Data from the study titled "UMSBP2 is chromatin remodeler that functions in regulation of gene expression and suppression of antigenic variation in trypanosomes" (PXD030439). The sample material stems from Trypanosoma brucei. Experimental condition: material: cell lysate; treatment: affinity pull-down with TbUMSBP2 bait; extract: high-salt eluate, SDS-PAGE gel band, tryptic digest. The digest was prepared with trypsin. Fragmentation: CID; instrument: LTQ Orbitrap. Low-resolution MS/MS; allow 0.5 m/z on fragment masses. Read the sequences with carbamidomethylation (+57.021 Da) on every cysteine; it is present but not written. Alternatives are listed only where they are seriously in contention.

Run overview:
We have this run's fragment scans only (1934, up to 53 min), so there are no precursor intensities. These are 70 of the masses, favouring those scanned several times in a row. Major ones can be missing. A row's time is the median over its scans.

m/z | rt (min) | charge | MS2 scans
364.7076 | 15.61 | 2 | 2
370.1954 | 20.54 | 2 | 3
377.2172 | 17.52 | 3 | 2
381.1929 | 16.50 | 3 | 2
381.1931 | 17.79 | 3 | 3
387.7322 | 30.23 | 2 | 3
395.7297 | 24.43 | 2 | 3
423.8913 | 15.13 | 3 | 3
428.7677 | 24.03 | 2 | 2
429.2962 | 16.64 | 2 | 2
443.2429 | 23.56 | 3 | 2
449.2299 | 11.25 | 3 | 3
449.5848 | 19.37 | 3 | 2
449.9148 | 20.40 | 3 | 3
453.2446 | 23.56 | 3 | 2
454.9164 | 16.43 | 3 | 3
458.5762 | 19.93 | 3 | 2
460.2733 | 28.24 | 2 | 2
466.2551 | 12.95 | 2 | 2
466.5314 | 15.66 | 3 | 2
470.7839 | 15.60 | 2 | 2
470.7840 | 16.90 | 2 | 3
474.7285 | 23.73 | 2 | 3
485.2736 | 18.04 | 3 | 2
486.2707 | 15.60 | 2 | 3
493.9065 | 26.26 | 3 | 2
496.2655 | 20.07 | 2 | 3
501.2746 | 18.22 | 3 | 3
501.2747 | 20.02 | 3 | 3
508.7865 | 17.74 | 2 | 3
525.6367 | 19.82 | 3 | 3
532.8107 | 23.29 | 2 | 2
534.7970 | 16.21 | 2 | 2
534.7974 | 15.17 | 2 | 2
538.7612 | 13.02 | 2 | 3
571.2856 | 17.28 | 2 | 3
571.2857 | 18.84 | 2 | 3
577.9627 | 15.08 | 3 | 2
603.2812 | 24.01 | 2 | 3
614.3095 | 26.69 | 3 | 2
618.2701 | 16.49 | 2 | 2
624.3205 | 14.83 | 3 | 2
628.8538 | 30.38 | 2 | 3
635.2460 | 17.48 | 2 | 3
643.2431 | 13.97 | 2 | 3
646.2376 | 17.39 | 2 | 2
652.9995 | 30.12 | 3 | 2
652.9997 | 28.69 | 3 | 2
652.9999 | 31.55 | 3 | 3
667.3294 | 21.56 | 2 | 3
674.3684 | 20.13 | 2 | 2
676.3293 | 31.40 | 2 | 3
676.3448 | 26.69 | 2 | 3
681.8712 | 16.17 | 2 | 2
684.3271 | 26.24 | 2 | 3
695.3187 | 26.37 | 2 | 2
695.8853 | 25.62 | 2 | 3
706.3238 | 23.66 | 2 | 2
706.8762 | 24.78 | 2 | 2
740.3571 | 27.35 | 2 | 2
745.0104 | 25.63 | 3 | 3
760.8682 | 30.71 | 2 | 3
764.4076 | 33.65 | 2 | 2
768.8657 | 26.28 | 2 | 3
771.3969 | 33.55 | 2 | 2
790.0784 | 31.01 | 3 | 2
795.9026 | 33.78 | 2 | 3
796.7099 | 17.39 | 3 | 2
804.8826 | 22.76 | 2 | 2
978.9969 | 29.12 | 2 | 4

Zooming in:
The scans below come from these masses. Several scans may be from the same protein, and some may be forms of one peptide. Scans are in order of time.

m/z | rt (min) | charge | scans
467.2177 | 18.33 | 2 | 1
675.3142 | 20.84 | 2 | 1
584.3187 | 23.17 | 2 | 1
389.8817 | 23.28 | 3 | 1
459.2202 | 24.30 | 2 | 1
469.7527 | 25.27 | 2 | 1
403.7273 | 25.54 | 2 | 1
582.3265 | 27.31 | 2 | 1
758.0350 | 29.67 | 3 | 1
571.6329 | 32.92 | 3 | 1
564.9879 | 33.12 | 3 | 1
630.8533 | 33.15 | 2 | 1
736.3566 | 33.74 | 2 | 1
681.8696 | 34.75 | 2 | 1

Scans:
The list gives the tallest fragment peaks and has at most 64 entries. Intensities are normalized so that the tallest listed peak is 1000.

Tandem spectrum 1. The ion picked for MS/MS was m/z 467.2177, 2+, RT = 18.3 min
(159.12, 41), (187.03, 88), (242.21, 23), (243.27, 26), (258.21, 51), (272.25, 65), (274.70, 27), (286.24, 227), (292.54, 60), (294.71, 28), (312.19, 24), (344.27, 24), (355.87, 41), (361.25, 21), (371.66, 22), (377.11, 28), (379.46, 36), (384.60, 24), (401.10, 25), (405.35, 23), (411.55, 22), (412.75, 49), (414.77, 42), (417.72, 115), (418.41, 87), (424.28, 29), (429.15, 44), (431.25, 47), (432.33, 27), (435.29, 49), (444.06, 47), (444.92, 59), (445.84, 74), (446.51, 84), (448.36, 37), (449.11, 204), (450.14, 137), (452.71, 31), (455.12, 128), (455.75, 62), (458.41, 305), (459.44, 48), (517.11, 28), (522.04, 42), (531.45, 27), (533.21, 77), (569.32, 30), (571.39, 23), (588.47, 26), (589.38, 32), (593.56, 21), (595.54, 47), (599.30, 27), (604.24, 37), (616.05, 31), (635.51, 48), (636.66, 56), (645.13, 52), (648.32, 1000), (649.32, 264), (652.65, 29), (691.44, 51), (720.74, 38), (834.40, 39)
Rank 1: VWDNM[+15.9949]PR
Estimated confidence: fairly confident, 90%
From: Eukaryotic translation initiation factor 3 subunit 8, putative (Tb10.6k15.2220, Q38AD5)
Matched peaks: 272.25 -> y2+, 533.21 -> y4+, 648.32 -> y5+, 834.40 -> y6+, 417.72 -> y6++, 286.24 -> b2+, 258.21 -> a2+, 458.41 -> prec-H2O++, 159.12 -> imm W, 649.32 -> y5+ isotope

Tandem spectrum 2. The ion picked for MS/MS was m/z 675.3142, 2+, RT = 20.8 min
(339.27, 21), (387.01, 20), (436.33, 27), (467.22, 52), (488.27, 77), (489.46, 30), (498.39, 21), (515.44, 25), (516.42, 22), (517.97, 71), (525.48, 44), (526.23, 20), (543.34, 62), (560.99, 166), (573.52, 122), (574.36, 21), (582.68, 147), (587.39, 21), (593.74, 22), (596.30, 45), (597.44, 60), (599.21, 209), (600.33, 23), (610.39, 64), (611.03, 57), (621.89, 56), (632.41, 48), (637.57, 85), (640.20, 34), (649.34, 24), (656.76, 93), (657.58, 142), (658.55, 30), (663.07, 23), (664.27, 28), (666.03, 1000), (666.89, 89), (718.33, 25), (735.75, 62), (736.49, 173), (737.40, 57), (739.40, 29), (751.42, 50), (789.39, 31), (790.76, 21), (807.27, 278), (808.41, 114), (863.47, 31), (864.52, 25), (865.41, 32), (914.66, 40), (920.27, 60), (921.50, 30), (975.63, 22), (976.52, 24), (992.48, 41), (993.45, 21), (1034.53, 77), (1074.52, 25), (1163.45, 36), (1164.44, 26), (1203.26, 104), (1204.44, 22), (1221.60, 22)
Rank 1: SVENIAHYCEK
Estimated confidence: confident, 99%
From: Eukaryotic translation initiation factor 3 subunit 8, putative (Tb10.6k15.2220, Q38AD5)
Matched peaks: 436.33 -> y3+, 599.21 -> y4+, 736.49 -> y5+, 807.27 -> y6+, 920.27 -> y7+, 1034.53 -> y8+, 1163.45 -> y9+, 582.68 -> y9++, 543.34 -> b5+, 751.42 -> b7+, 1074.52 -> b9+, 1203.26 -> b10+, 718.33 -> y5-H2O+, 789.39 -> y6-H2O+, 596.30 -> b6-H2O+, 666.03 -> prec-H2O++, 600.33 -> y4+ isotope, 737.40 -> y5+ isotope, 808.41 -> y6+ isotope, 1164.44 -> y9+ isotope, 1204.44 -> b10+ isotope

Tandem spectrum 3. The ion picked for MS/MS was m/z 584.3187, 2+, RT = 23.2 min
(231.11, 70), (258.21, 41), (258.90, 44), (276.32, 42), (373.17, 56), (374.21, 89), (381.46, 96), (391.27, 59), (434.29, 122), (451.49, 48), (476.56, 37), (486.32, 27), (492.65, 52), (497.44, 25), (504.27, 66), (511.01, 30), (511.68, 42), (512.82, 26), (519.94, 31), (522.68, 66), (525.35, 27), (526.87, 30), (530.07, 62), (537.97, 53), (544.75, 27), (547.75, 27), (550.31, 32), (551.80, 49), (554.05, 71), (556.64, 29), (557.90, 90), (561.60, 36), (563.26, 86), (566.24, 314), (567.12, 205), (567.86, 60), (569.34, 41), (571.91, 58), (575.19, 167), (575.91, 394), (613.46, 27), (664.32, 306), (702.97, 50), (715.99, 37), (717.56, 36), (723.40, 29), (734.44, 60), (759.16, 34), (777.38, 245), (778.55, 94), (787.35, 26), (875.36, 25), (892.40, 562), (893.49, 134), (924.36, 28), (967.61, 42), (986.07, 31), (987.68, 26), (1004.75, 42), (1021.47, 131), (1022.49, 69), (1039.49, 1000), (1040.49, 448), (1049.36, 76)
Rank 1: KFDITESTVK
Estimated confidence: confident, 99%
From: Eukaryotic translation initiation factor 3 subunit 8, putative (Tb10.6k15.2220, Q38AD5)
Matched peaks: 434.29 -> y4+, 563.26 -> y5+, 664.32 -> y6+, 777.38 -> y7+, 892.40 -> y8+, 1039.49 -> y9+, 391.27 -> b3+, 504.27 -> b4+, 734.44 -> b6+, 1021.47 -> b9+, 875.36 -> y8-NH3+, 258.21 -> b2-H2O+, 373.17 -> b3-H2O+, 374.21 -> b3-NH3+, 486.32 -> b4-H2O+, 575.19 -> prec-H2O++, 778.55 -> y7+ isotope, 893.49 -> y8+ isotope, 1040.49 -> y9+ isotope

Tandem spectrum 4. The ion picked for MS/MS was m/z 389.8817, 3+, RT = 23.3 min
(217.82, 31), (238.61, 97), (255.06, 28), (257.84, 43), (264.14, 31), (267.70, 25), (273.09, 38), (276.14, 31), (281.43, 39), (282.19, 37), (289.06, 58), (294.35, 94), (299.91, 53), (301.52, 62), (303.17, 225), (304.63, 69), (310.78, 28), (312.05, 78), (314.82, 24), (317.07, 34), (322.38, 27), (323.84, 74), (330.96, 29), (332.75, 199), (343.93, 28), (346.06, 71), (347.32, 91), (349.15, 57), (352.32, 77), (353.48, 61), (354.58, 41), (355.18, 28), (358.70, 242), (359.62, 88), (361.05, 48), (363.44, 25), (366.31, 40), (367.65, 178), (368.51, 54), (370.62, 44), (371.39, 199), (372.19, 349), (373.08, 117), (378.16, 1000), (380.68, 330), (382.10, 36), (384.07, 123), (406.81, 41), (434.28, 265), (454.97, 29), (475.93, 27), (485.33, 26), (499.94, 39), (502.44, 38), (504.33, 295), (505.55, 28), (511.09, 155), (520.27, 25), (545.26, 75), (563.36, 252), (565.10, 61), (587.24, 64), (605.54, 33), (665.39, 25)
The same neutral mass as scan 3, at another charge and at about the same time. Shared peaks include that scan's b4+, y4+ and y5+.
Rank 1: KFDITESTVK
Estimated confidence: confident, 99%
From: Eukaryotic translation initiation factor 3 subunit 8, putative (Tb10.6k15.2220, Q38AD5)
Matched peaks: 347.32 -> y3+, 434.28 -> y4+, 563.36 -> y5+, 332.75 -> y6++, 276.14 -> b2+, 504.33 -> b4+, 303.17 -> b5++, 367.65 -> b6++, 294.35 -> b5-H2O++, 358.70 -> b6-H2O++, 384.07 -> prec-H2O+++

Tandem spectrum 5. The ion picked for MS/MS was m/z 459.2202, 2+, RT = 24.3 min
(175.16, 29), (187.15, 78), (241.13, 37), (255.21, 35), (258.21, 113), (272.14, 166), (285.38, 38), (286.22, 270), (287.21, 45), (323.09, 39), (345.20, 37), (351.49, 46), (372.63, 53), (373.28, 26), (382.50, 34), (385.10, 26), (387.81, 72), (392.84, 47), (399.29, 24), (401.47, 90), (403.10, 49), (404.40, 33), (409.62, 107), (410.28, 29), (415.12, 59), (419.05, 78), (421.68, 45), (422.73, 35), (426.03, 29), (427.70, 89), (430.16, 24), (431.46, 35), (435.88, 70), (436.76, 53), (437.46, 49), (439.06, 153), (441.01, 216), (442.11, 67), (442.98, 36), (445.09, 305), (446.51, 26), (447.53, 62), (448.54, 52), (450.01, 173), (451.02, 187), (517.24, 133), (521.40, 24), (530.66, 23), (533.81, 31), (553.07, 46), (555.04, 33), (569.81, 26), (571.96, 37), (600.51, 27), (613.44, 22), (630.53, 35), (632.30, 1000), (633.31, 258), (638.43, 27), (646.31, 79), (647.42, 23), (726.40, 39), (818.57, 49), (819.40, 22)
Relative to scan 1, the neutral mass is about 16.00 Da lighter. The peaks in common include scan 1's b2+ and y2+. Moved by the same mass, divided by the ion's charge: that scan's y4+ to 517.24, y5+ to 632.30, y6++ to 409.62.
Rank 1: VWDNMPR
Estimated confidence: confident, 99%
From: Eukaryotic translation initiation factor 3 subunit 8, putative (Tb10.6k15.2220, Q38AD5)
Matched peaks: 175.16 -> y1+, 272.14 -> y2+, 517.24 -> y4+, 632.30 -> y5+, 409.62 -> y6++, 286.22 -> b2+, 646.31 -> b5+, 255.21 -> y2-NH3+, 726.40 -> b6-NH3+, 258.21 -> a2+, 373.28 -> a3+, 450.01 -> prec-H2O++, 451.02 -> prec-NH3++, 633.31 -> y5+ isotope, 647.42 -> b5+ isotope

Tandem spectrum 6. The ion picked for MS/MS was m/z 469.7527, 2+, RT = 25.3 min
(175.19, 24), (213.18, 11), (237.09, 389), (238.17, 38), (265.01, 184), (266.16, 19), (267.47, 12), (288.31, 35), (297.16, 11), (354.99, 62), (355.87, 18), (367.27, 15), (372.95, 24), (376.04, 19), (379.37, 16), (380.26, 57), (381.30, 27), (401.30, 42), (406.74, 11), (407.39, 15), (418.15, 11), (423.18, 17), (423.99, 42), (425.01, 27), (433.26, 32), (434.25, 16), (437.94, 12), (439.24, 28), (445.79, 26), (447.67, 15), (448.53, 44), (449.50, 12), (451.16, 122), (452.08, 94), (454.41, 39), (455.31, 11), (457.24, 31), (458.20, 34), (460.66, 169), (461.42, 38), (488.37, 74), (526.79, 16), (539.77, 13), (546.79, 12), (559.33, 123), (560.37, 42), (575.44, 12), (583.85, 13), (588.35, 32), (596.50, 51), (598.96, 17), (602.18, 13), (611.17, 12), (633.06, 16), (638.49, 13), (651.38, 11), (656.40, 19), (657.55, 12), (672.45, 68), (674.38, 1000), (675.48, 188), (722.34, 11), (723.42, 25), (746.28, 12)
Rank 1: TYDASLLR
Estimated confidence: confident, 99%
From: Prolyl endopeptidase (opb, O76728)
Matched peaks: 175.19 -> y1+, 288.31 -> y2+, 401.30 -> y3+, 488.37 -> y4+, 559.33 -> y5+, 674.38 -> y6+, 265.01 -> b2+, 380.26 -> b3+, 451.16 -> b4+, 433.26 -> b4-H2O+, 237.09 -> a2+, 460.66 -> prec-H2O++, 560.37 -> y5+ isotope, 675.48 -> y6+ isotope

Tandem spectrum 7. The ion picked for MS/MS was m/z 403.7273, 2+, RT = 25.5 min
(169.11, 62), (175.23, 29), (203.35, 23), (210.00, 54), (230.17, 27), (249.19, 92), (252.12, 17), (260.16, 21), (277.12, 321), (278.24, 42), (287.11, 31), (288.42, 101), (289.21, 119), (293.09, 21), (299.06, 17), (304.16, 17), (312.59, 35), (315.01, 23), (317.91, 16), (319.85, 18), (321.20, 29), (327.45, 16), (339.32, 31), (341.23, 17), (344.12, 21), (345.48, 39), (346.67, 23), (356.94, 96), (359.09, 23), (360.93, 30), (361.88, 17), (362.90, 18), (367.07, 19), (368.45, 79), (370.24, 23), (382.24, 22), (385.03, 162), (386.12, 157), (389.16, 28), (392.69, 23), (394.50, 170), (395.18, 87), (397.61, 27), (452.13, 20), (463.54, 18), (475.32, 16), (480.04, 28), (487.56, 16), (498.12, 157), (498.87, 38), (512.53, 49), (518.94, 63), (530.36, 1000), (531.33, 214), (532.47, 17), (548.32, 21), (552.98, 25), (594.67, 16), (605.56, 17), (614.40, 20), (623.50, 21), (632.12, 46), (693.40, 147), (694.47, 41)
Rank 1: unknown

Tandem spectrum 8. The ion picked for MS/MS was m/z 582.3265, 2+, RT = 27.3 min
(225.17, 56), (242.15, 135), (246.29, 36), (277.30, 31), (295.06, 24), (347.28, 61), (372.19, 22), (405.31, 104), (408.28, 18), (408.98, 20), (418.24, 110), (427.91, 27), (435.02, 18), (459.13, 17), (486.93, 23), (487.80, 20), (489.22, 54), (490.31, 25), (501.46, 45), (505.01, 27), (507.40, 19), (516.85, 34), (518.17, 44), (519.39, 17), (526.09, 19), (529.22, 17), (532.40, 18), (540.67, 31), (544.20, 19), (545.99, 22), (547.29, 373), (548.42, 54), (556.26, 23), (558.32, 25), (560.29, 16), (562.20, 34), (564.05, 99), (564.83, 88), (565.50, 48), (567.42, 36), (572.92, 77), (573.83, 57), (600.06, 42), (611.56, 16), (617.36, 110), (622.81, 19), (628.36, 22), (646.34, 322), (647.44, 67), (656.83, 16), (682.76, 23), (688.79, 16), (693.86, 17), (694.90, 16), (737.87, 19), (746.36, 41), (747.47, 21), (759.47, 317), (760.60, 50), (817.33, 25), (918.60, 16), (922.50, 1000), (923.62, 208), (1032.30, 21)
Rank 1: LQYLVEATAR
Estimated confidence: confident, 99%
From: Eukaryotic translation initiation factor 3 subunit 8, putative (Tb10.6k15.2220, Q38AD5)
Matched peaks: 246.29 -> y2+, 347.28 -> y3+, 418.24 -> y4+, 547.29 -> y5+, 646.34 -> y6+, 759.47 -> y7+, 922.50 -> y8+, 242.15 -> b2+, 405.31 -> b3+, 518.17 -> b4+, 617.36 -> b5+, 746.36 -> b6+, 817.33 -> b7+, 628.36 -> y6-H2O+, 225.17 -> b2-NH3+, 548.42 -> y5+ isotope, 647.44 -> y6+ isotope, 747.47 -> b6+ isotope, 760.60 -> y7+ isotope, 923.62 -> y8+ isotope

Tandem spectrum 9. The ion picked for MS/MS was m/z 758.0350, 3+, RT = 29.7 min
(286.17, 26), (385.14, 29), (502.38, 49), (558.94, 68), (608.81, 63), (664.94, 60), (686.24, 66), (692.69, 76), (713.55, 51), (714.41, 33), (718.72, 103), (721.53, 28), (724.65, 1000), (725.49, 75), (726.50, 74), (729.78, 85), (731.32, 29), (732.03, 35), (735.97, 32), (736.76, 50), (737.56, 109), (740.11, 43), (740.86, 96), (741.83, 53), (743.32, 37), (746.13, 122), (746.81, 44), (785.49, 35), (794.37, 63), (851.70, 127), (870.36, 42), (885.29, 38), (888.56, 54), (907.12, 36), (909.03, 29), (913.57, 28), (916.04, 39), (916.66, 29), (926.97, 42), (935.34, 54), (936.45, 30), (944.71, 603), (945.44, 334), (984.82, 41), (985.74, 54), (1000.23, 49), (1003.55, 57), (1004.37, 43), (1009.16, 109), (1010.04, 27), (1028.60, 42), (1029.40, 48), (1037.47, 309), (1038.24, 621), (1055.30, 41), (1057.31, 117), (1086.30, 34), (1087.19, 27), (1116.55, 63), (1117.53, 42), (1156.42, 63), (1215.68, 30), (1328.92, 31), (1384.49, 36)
Rank 1: TPGEGEDEEIVLDENKLAEGK
Estimated confidence: confident, 99%
From: Prolyl endopeptidase (opb, O76728)
Matched peaks: 888.56 -> y8+, 1003.55 -> y9+, 1116.55 -> y10+, 558.94 -> y10++, 1215.68 -> y11+, 664.94 -> y12++, 729.78 -> y13++, 851.70 -> y15++, 916.04 -> y16++, 944.71 -> y17++, 1009.16 -> y18++, 1037.47 -> y19++, 724.65 -> y20+++, 385.14 -> b4+, 686.24 -> b7+, 1057.31 -> b10+, 1156.42 -> b11+, 1384.49 -> b13+, 718.72 -> y20-H2O+++ or y20-NH3+++, 1004.37 -> y9+ isotope, 1117.53 -> y10+ isotope

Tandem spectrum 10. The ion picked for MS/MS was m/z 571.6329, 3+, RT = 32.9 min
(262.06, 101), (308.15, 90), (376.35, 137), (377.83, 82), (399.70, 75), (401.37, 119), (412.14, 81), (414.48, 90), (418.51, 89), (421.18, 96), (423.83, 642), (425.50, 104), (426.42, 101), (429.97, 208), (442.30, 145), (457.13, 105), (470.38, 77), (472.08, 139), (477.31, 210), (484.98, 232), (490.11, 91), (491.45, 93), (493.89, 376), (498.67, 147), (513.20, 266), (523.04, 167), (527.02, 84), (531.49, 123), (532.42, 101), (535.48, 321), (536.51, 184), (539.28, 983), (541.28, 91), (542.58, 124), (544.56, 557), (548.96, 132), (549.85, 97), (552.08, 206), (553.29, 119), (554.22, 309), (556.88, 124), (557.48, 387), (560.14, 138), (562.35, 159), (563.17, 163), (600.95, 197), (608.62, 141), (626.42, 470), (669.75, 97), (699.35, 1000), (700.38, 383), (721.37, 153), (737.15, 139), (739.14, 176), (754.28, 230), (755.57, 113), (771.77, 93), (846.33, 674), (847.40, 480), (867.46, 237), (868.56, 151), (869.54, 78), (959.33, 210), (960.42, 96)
Rank 1: LKEAALQIFCYNSR
Estimated confidence: confident, 99%
From: Eukaryotic translation initiation factor 3 subunit 8, putative (Tb10.6k15.2220, Q38AD5)
Matched peaks: 262.06 -> y2+, 376.35 -> y3+, 539.28 -> y4+, 699.35 -> y5+, 846.33 -> y6+, 423.83 -> y6++, 959.33 -> y7+, 544.56 -> y8++, 600.95 -> y9++, 442.30 -> b4+, 513.20 -> b5+, 626.42 -> b6+, 754.28 -> b7+, 377.83 -> b7++, 867.46 -> b8+, 700.38 -> y5+ isotope, 868.56 -> b8+ isotope, 960.42 -> y7+ isotope

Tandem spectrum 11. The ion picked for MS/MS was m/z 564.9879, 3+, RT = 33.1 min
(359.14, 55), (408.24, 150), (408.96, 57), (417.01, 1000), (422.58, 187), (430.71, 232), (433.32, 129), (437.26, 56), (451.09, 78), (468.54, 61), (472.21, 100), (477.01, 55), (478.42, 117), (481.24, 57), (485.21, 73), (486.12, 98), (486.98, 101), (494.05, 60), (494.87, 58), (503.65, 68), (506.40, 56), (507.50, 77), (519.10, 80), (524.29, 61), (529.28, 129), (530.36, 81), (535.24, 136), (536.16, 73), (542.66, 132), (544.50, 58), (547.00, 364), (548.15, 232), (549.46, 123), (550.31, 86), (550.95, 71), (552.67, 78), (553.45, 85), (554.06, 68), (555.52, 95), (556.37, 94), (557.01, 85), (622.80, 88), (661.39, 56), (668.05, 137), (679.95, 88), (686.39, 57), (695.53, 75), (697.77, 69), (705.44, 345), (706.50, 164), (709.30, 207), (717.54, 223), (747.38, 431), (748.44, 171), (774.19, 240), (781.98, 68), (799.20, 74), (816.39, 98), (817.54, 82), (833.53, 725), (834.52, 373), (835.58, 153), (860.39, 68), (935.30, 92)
Rank 1: YLRENAIQQAFVLK
Estimated confidence: confident, 99%
From: Prolyl endopeptidase (opb, O76728)
Matched peaks: 506.40 -> y4+, 705.44 -> y6+, 833.53 -> y7+, 417.01 -> y7++, 433.32 -> b3+, 747.38 -> b6+, 860.39 -> b7+, 430.71 -> b7++, 668.05 -> b11++, 717.54 -> b12++, 774.19 -> b13++, 706.50 -> y6+ isotope, 748.44 -> b6+ isotope, 834.52 -> y7+ isotope

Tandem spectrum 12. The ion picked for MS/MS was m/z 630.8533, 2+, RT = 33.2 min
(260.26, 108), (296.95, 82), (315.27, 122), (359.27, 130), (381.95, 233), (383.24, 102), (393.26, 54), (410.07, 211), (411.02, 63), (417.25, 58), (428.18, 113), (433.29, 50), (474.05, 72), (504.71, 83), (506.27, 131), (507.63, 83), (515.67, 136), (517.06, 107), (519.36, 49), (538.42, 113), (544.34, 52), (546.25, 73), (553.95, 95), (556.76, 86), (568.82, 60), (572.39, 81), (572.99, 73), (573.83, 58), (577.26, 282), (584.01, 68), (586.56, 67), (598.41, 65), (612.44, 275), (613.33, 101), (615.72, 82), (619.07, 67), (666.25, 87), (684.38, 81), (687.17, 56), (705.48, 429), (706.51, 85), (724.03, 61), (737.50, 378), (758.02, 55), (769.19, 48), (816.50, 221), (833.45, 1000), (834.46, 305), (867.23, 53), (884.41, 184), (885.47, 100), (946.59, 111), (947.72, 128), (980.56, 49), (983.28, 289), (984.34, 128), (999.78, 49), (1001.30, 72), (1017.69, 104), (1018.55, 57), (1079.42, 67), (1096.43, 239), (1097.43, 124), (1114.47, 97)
Against scan 11, the neutral mass is about 432.25 Da lighter. The peaks in common include scan 11's y4+, y6+, y7+ and y7++. Moved by the same mass: that scan's b6+ to 315.27 (b3+ here), b7+ to 428.18 (b4+ here).
Rank 1: ENAIQQAFVLK
Estimated confidence: confident, 99%
From: Prolyl endopeptidase (opb, O76728)
Matched peaks: 260.26 -> y2+, 359.27 -> y3+, 506.27 -> y4+, 577.26 -> y5+, 705.48 -> y6+, 833.45 -> y7+, 417.25 -> y7++, 946.59 -> y8+, 474.05 -> y8++, 1017.69 -> y9+, 315.27 -> b3+, 428.18 -> b4+, 684.38 -> b6+, 1114.47 -> b10+, 816.50 -> y7-NH3+, 410.07 -> b4-H2O+, 666.25 -> b6-H2O+, 737.50 -> b7-H2O+, 884.41 -> b8-H2O+, 411.02 -> b4-H2O+ isotope, 706.51 -> y6+ isotope, 834.46 -> y7+ isotope, 1018.55 -> y9+ isotope

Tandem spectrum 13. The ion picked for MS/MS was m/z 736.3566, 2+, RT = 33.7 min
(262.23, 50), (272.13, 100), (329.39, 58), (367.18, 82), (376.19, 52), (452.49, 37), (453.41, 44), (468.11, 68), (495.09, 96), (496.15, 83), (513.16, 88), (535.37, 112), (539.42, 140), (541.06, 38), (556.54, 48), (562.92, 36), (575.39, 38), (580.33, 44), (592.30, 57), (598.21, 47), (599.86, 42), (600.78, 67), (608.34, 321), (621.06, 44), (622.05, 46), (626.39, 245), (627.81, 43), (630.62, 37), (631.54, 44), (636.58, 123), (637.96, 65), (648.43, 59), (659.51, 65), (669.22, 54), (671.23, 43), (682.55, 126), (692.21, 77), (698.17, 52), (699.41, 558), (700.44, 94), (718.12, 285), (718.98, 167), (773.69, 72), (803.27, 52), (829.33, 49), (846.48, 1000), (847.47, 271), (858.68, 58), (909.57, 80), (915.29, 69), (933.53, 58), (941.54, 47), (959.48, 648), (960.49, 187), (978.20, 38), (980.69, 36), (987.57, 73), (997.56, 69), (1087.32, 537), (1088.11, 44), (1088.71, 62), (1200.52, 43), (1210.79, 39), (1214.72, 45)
Relative to scan 10, the neutral mass is about 241.18 Da lighter. Shared peaks include scan 10's y2+, y3+, y4+, y5+, y6+ and y7+. Shifted by that mass: scan 10's b5+ to 272.13 (b3+ here), b7+ to 513.16 (b5+ here), b8+ to 626.39 (b6+ here).
Rank 1: EAALQIFCYNSR
Estimated confidence: confident, 99%
From: Eukaryotic translation initiation factor 3 subunit 8, putative (Tb10.6k15.2220, Q38AD5)
Matched peaks: 262.23 -> y2+, 376.19 -> y3+, 539.42 -> y4+, 699.41 -> y5+, 846.48 -> y6+, 959.48 -> y7+, 1087.32 -> y8+, 1200.52 -> y9+, 636.58 -> y10++, 272.13 -> b3+, 513.16 -> b5+, 626.39 -> b6+, 933.53 -> b8+, 829.33 -> y6-NH3+, 941.54 -> y7-H2O+, 535.37 -> y8-H2O++, 367.18 -> b4-H2O+, 495.09 -> b5-H2O+, 608.34 -> b6-H2O+, 700.44 -> y5+ isotope, 847.47 -> y6+ isotope, 960.49 -> y7+ isotope

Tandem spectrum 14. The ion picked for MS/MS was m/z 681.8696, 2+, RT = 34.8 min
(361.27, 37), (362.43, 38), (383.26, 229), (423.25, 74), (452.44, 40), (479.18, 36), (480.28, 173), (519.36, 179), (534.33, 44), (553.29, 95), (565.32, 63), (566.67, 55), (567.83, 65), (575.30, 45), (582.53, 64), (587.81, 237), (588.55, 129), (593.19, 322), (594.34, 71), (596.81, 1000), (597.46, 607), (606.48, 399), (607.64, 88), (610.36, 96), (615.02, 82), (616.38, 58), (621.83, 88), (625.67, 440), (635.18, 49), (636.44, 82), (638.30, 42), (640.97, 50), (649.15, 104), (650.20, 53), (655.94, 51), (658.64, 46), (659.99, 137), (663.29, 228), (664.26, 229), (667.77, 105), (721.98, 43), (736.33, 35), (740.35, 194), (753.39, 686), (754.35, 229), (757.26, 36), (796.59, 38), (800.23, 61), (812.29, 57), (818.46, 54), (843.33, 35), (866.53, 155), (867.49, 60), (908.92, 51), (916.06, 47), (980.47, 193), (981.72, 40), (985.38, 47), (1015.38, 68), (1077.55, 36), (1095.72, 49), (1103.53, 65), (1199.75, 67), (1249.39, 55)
Rank 1: LGPDNLFSSATLK
Estimated confidence: confident, 99%
From: Prolyl endopeptidase (opb, O76728)
Matched peaks: 361.27 -> y3+, 519.36 -> y5+, 606.48 -> y6+, 753.39 -> y7+, 866.53 -> y8+, 980.47 -> y9+, 1095.72 -> y10+, 596.81 -> y11++, 625.67 -> y12++, 383.26 -> b4+, 610.36 -> b6+, 1103.53 -> b11+, 736.33 -> y7-NH3+, 1077.55 -> y10-H2O+, 587.81 -> y11-H2O++, 479.18 -> b5-H2O+, 480.28 -> b5-NH3+, 740.35 -> b7-NH3+, 607.64 -> y6+ isotope, 754.35 -> y7+ isotope, 867.49 -> y8+ isotope

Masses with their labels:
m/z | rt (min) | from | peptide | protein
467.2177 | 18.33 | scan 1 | VWDNM[+15.9949]PR | Eukaryotic translation initiation factor 3 subunit 8, putative (Q38AD5)
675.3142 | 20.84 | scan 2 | SVENIAHYCEK | Eukaryotic translation initiation factor 3 subunit 8, putative (Q38AD5)
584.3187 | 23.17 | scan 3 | KFDITESTVK | Eukaryotic translation initiation factor 3 subunit 8, putative (Q38AD5)
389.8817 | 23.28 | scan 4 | KFDITESTVK | Eukaryotic translation initiation factor 3 subunit 8, putative (Q38AD5)
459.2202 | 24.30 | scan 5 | VWDNMPR | Eukaryotic translation initiation factor 3 subunit 8, putative (Q38AD5)
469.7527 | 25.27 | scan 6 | TYDASLLR | opb
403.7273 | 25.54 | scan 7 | unknown | -
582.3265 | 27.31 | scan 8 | LQYLVEATAR | Eukaryotic translation initiation factor 3 subunit 8, putative (Q38AD5)
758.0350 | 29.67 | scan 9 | TPGEGEDEEIVLDENKLAEGK | opb
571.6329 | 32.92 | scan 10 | LKEAALQIFCYNSR | Eukaryotic translation initiation factor 3 subunit 8, putative (Q38AD5)
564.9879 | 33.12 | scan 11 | YLRENAIQQAFVLK | opb
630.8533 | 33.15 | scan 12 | ENAIQQAFVLK | opb
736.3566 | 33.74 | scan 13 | EAALQIFCYNSR | Eukaryotic translation initiation factor 3 subunit 8, putative (Q38AD5)
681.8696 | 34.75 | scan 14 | LGPDNLFSSATLK | opb

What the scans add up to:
- Scans 1, 2, 3, 4, 5, 8, 10 and 13: 6 peptides of Eukaryotic translation initiation factor 3 subunit 8, putative (Tb10.6k15.2220, Q38AD5). These scans cover residues 582-588, 600-613, 627-636 and 671-691 of its 740 residues.
- Scans 6, 9, 11, 12 and 14: 5 peptides of Prolyl endopeptidase (opb, O76728). These scans cover residues 124-144, 366-378, 398-405 and 692-705 of its 715 residues.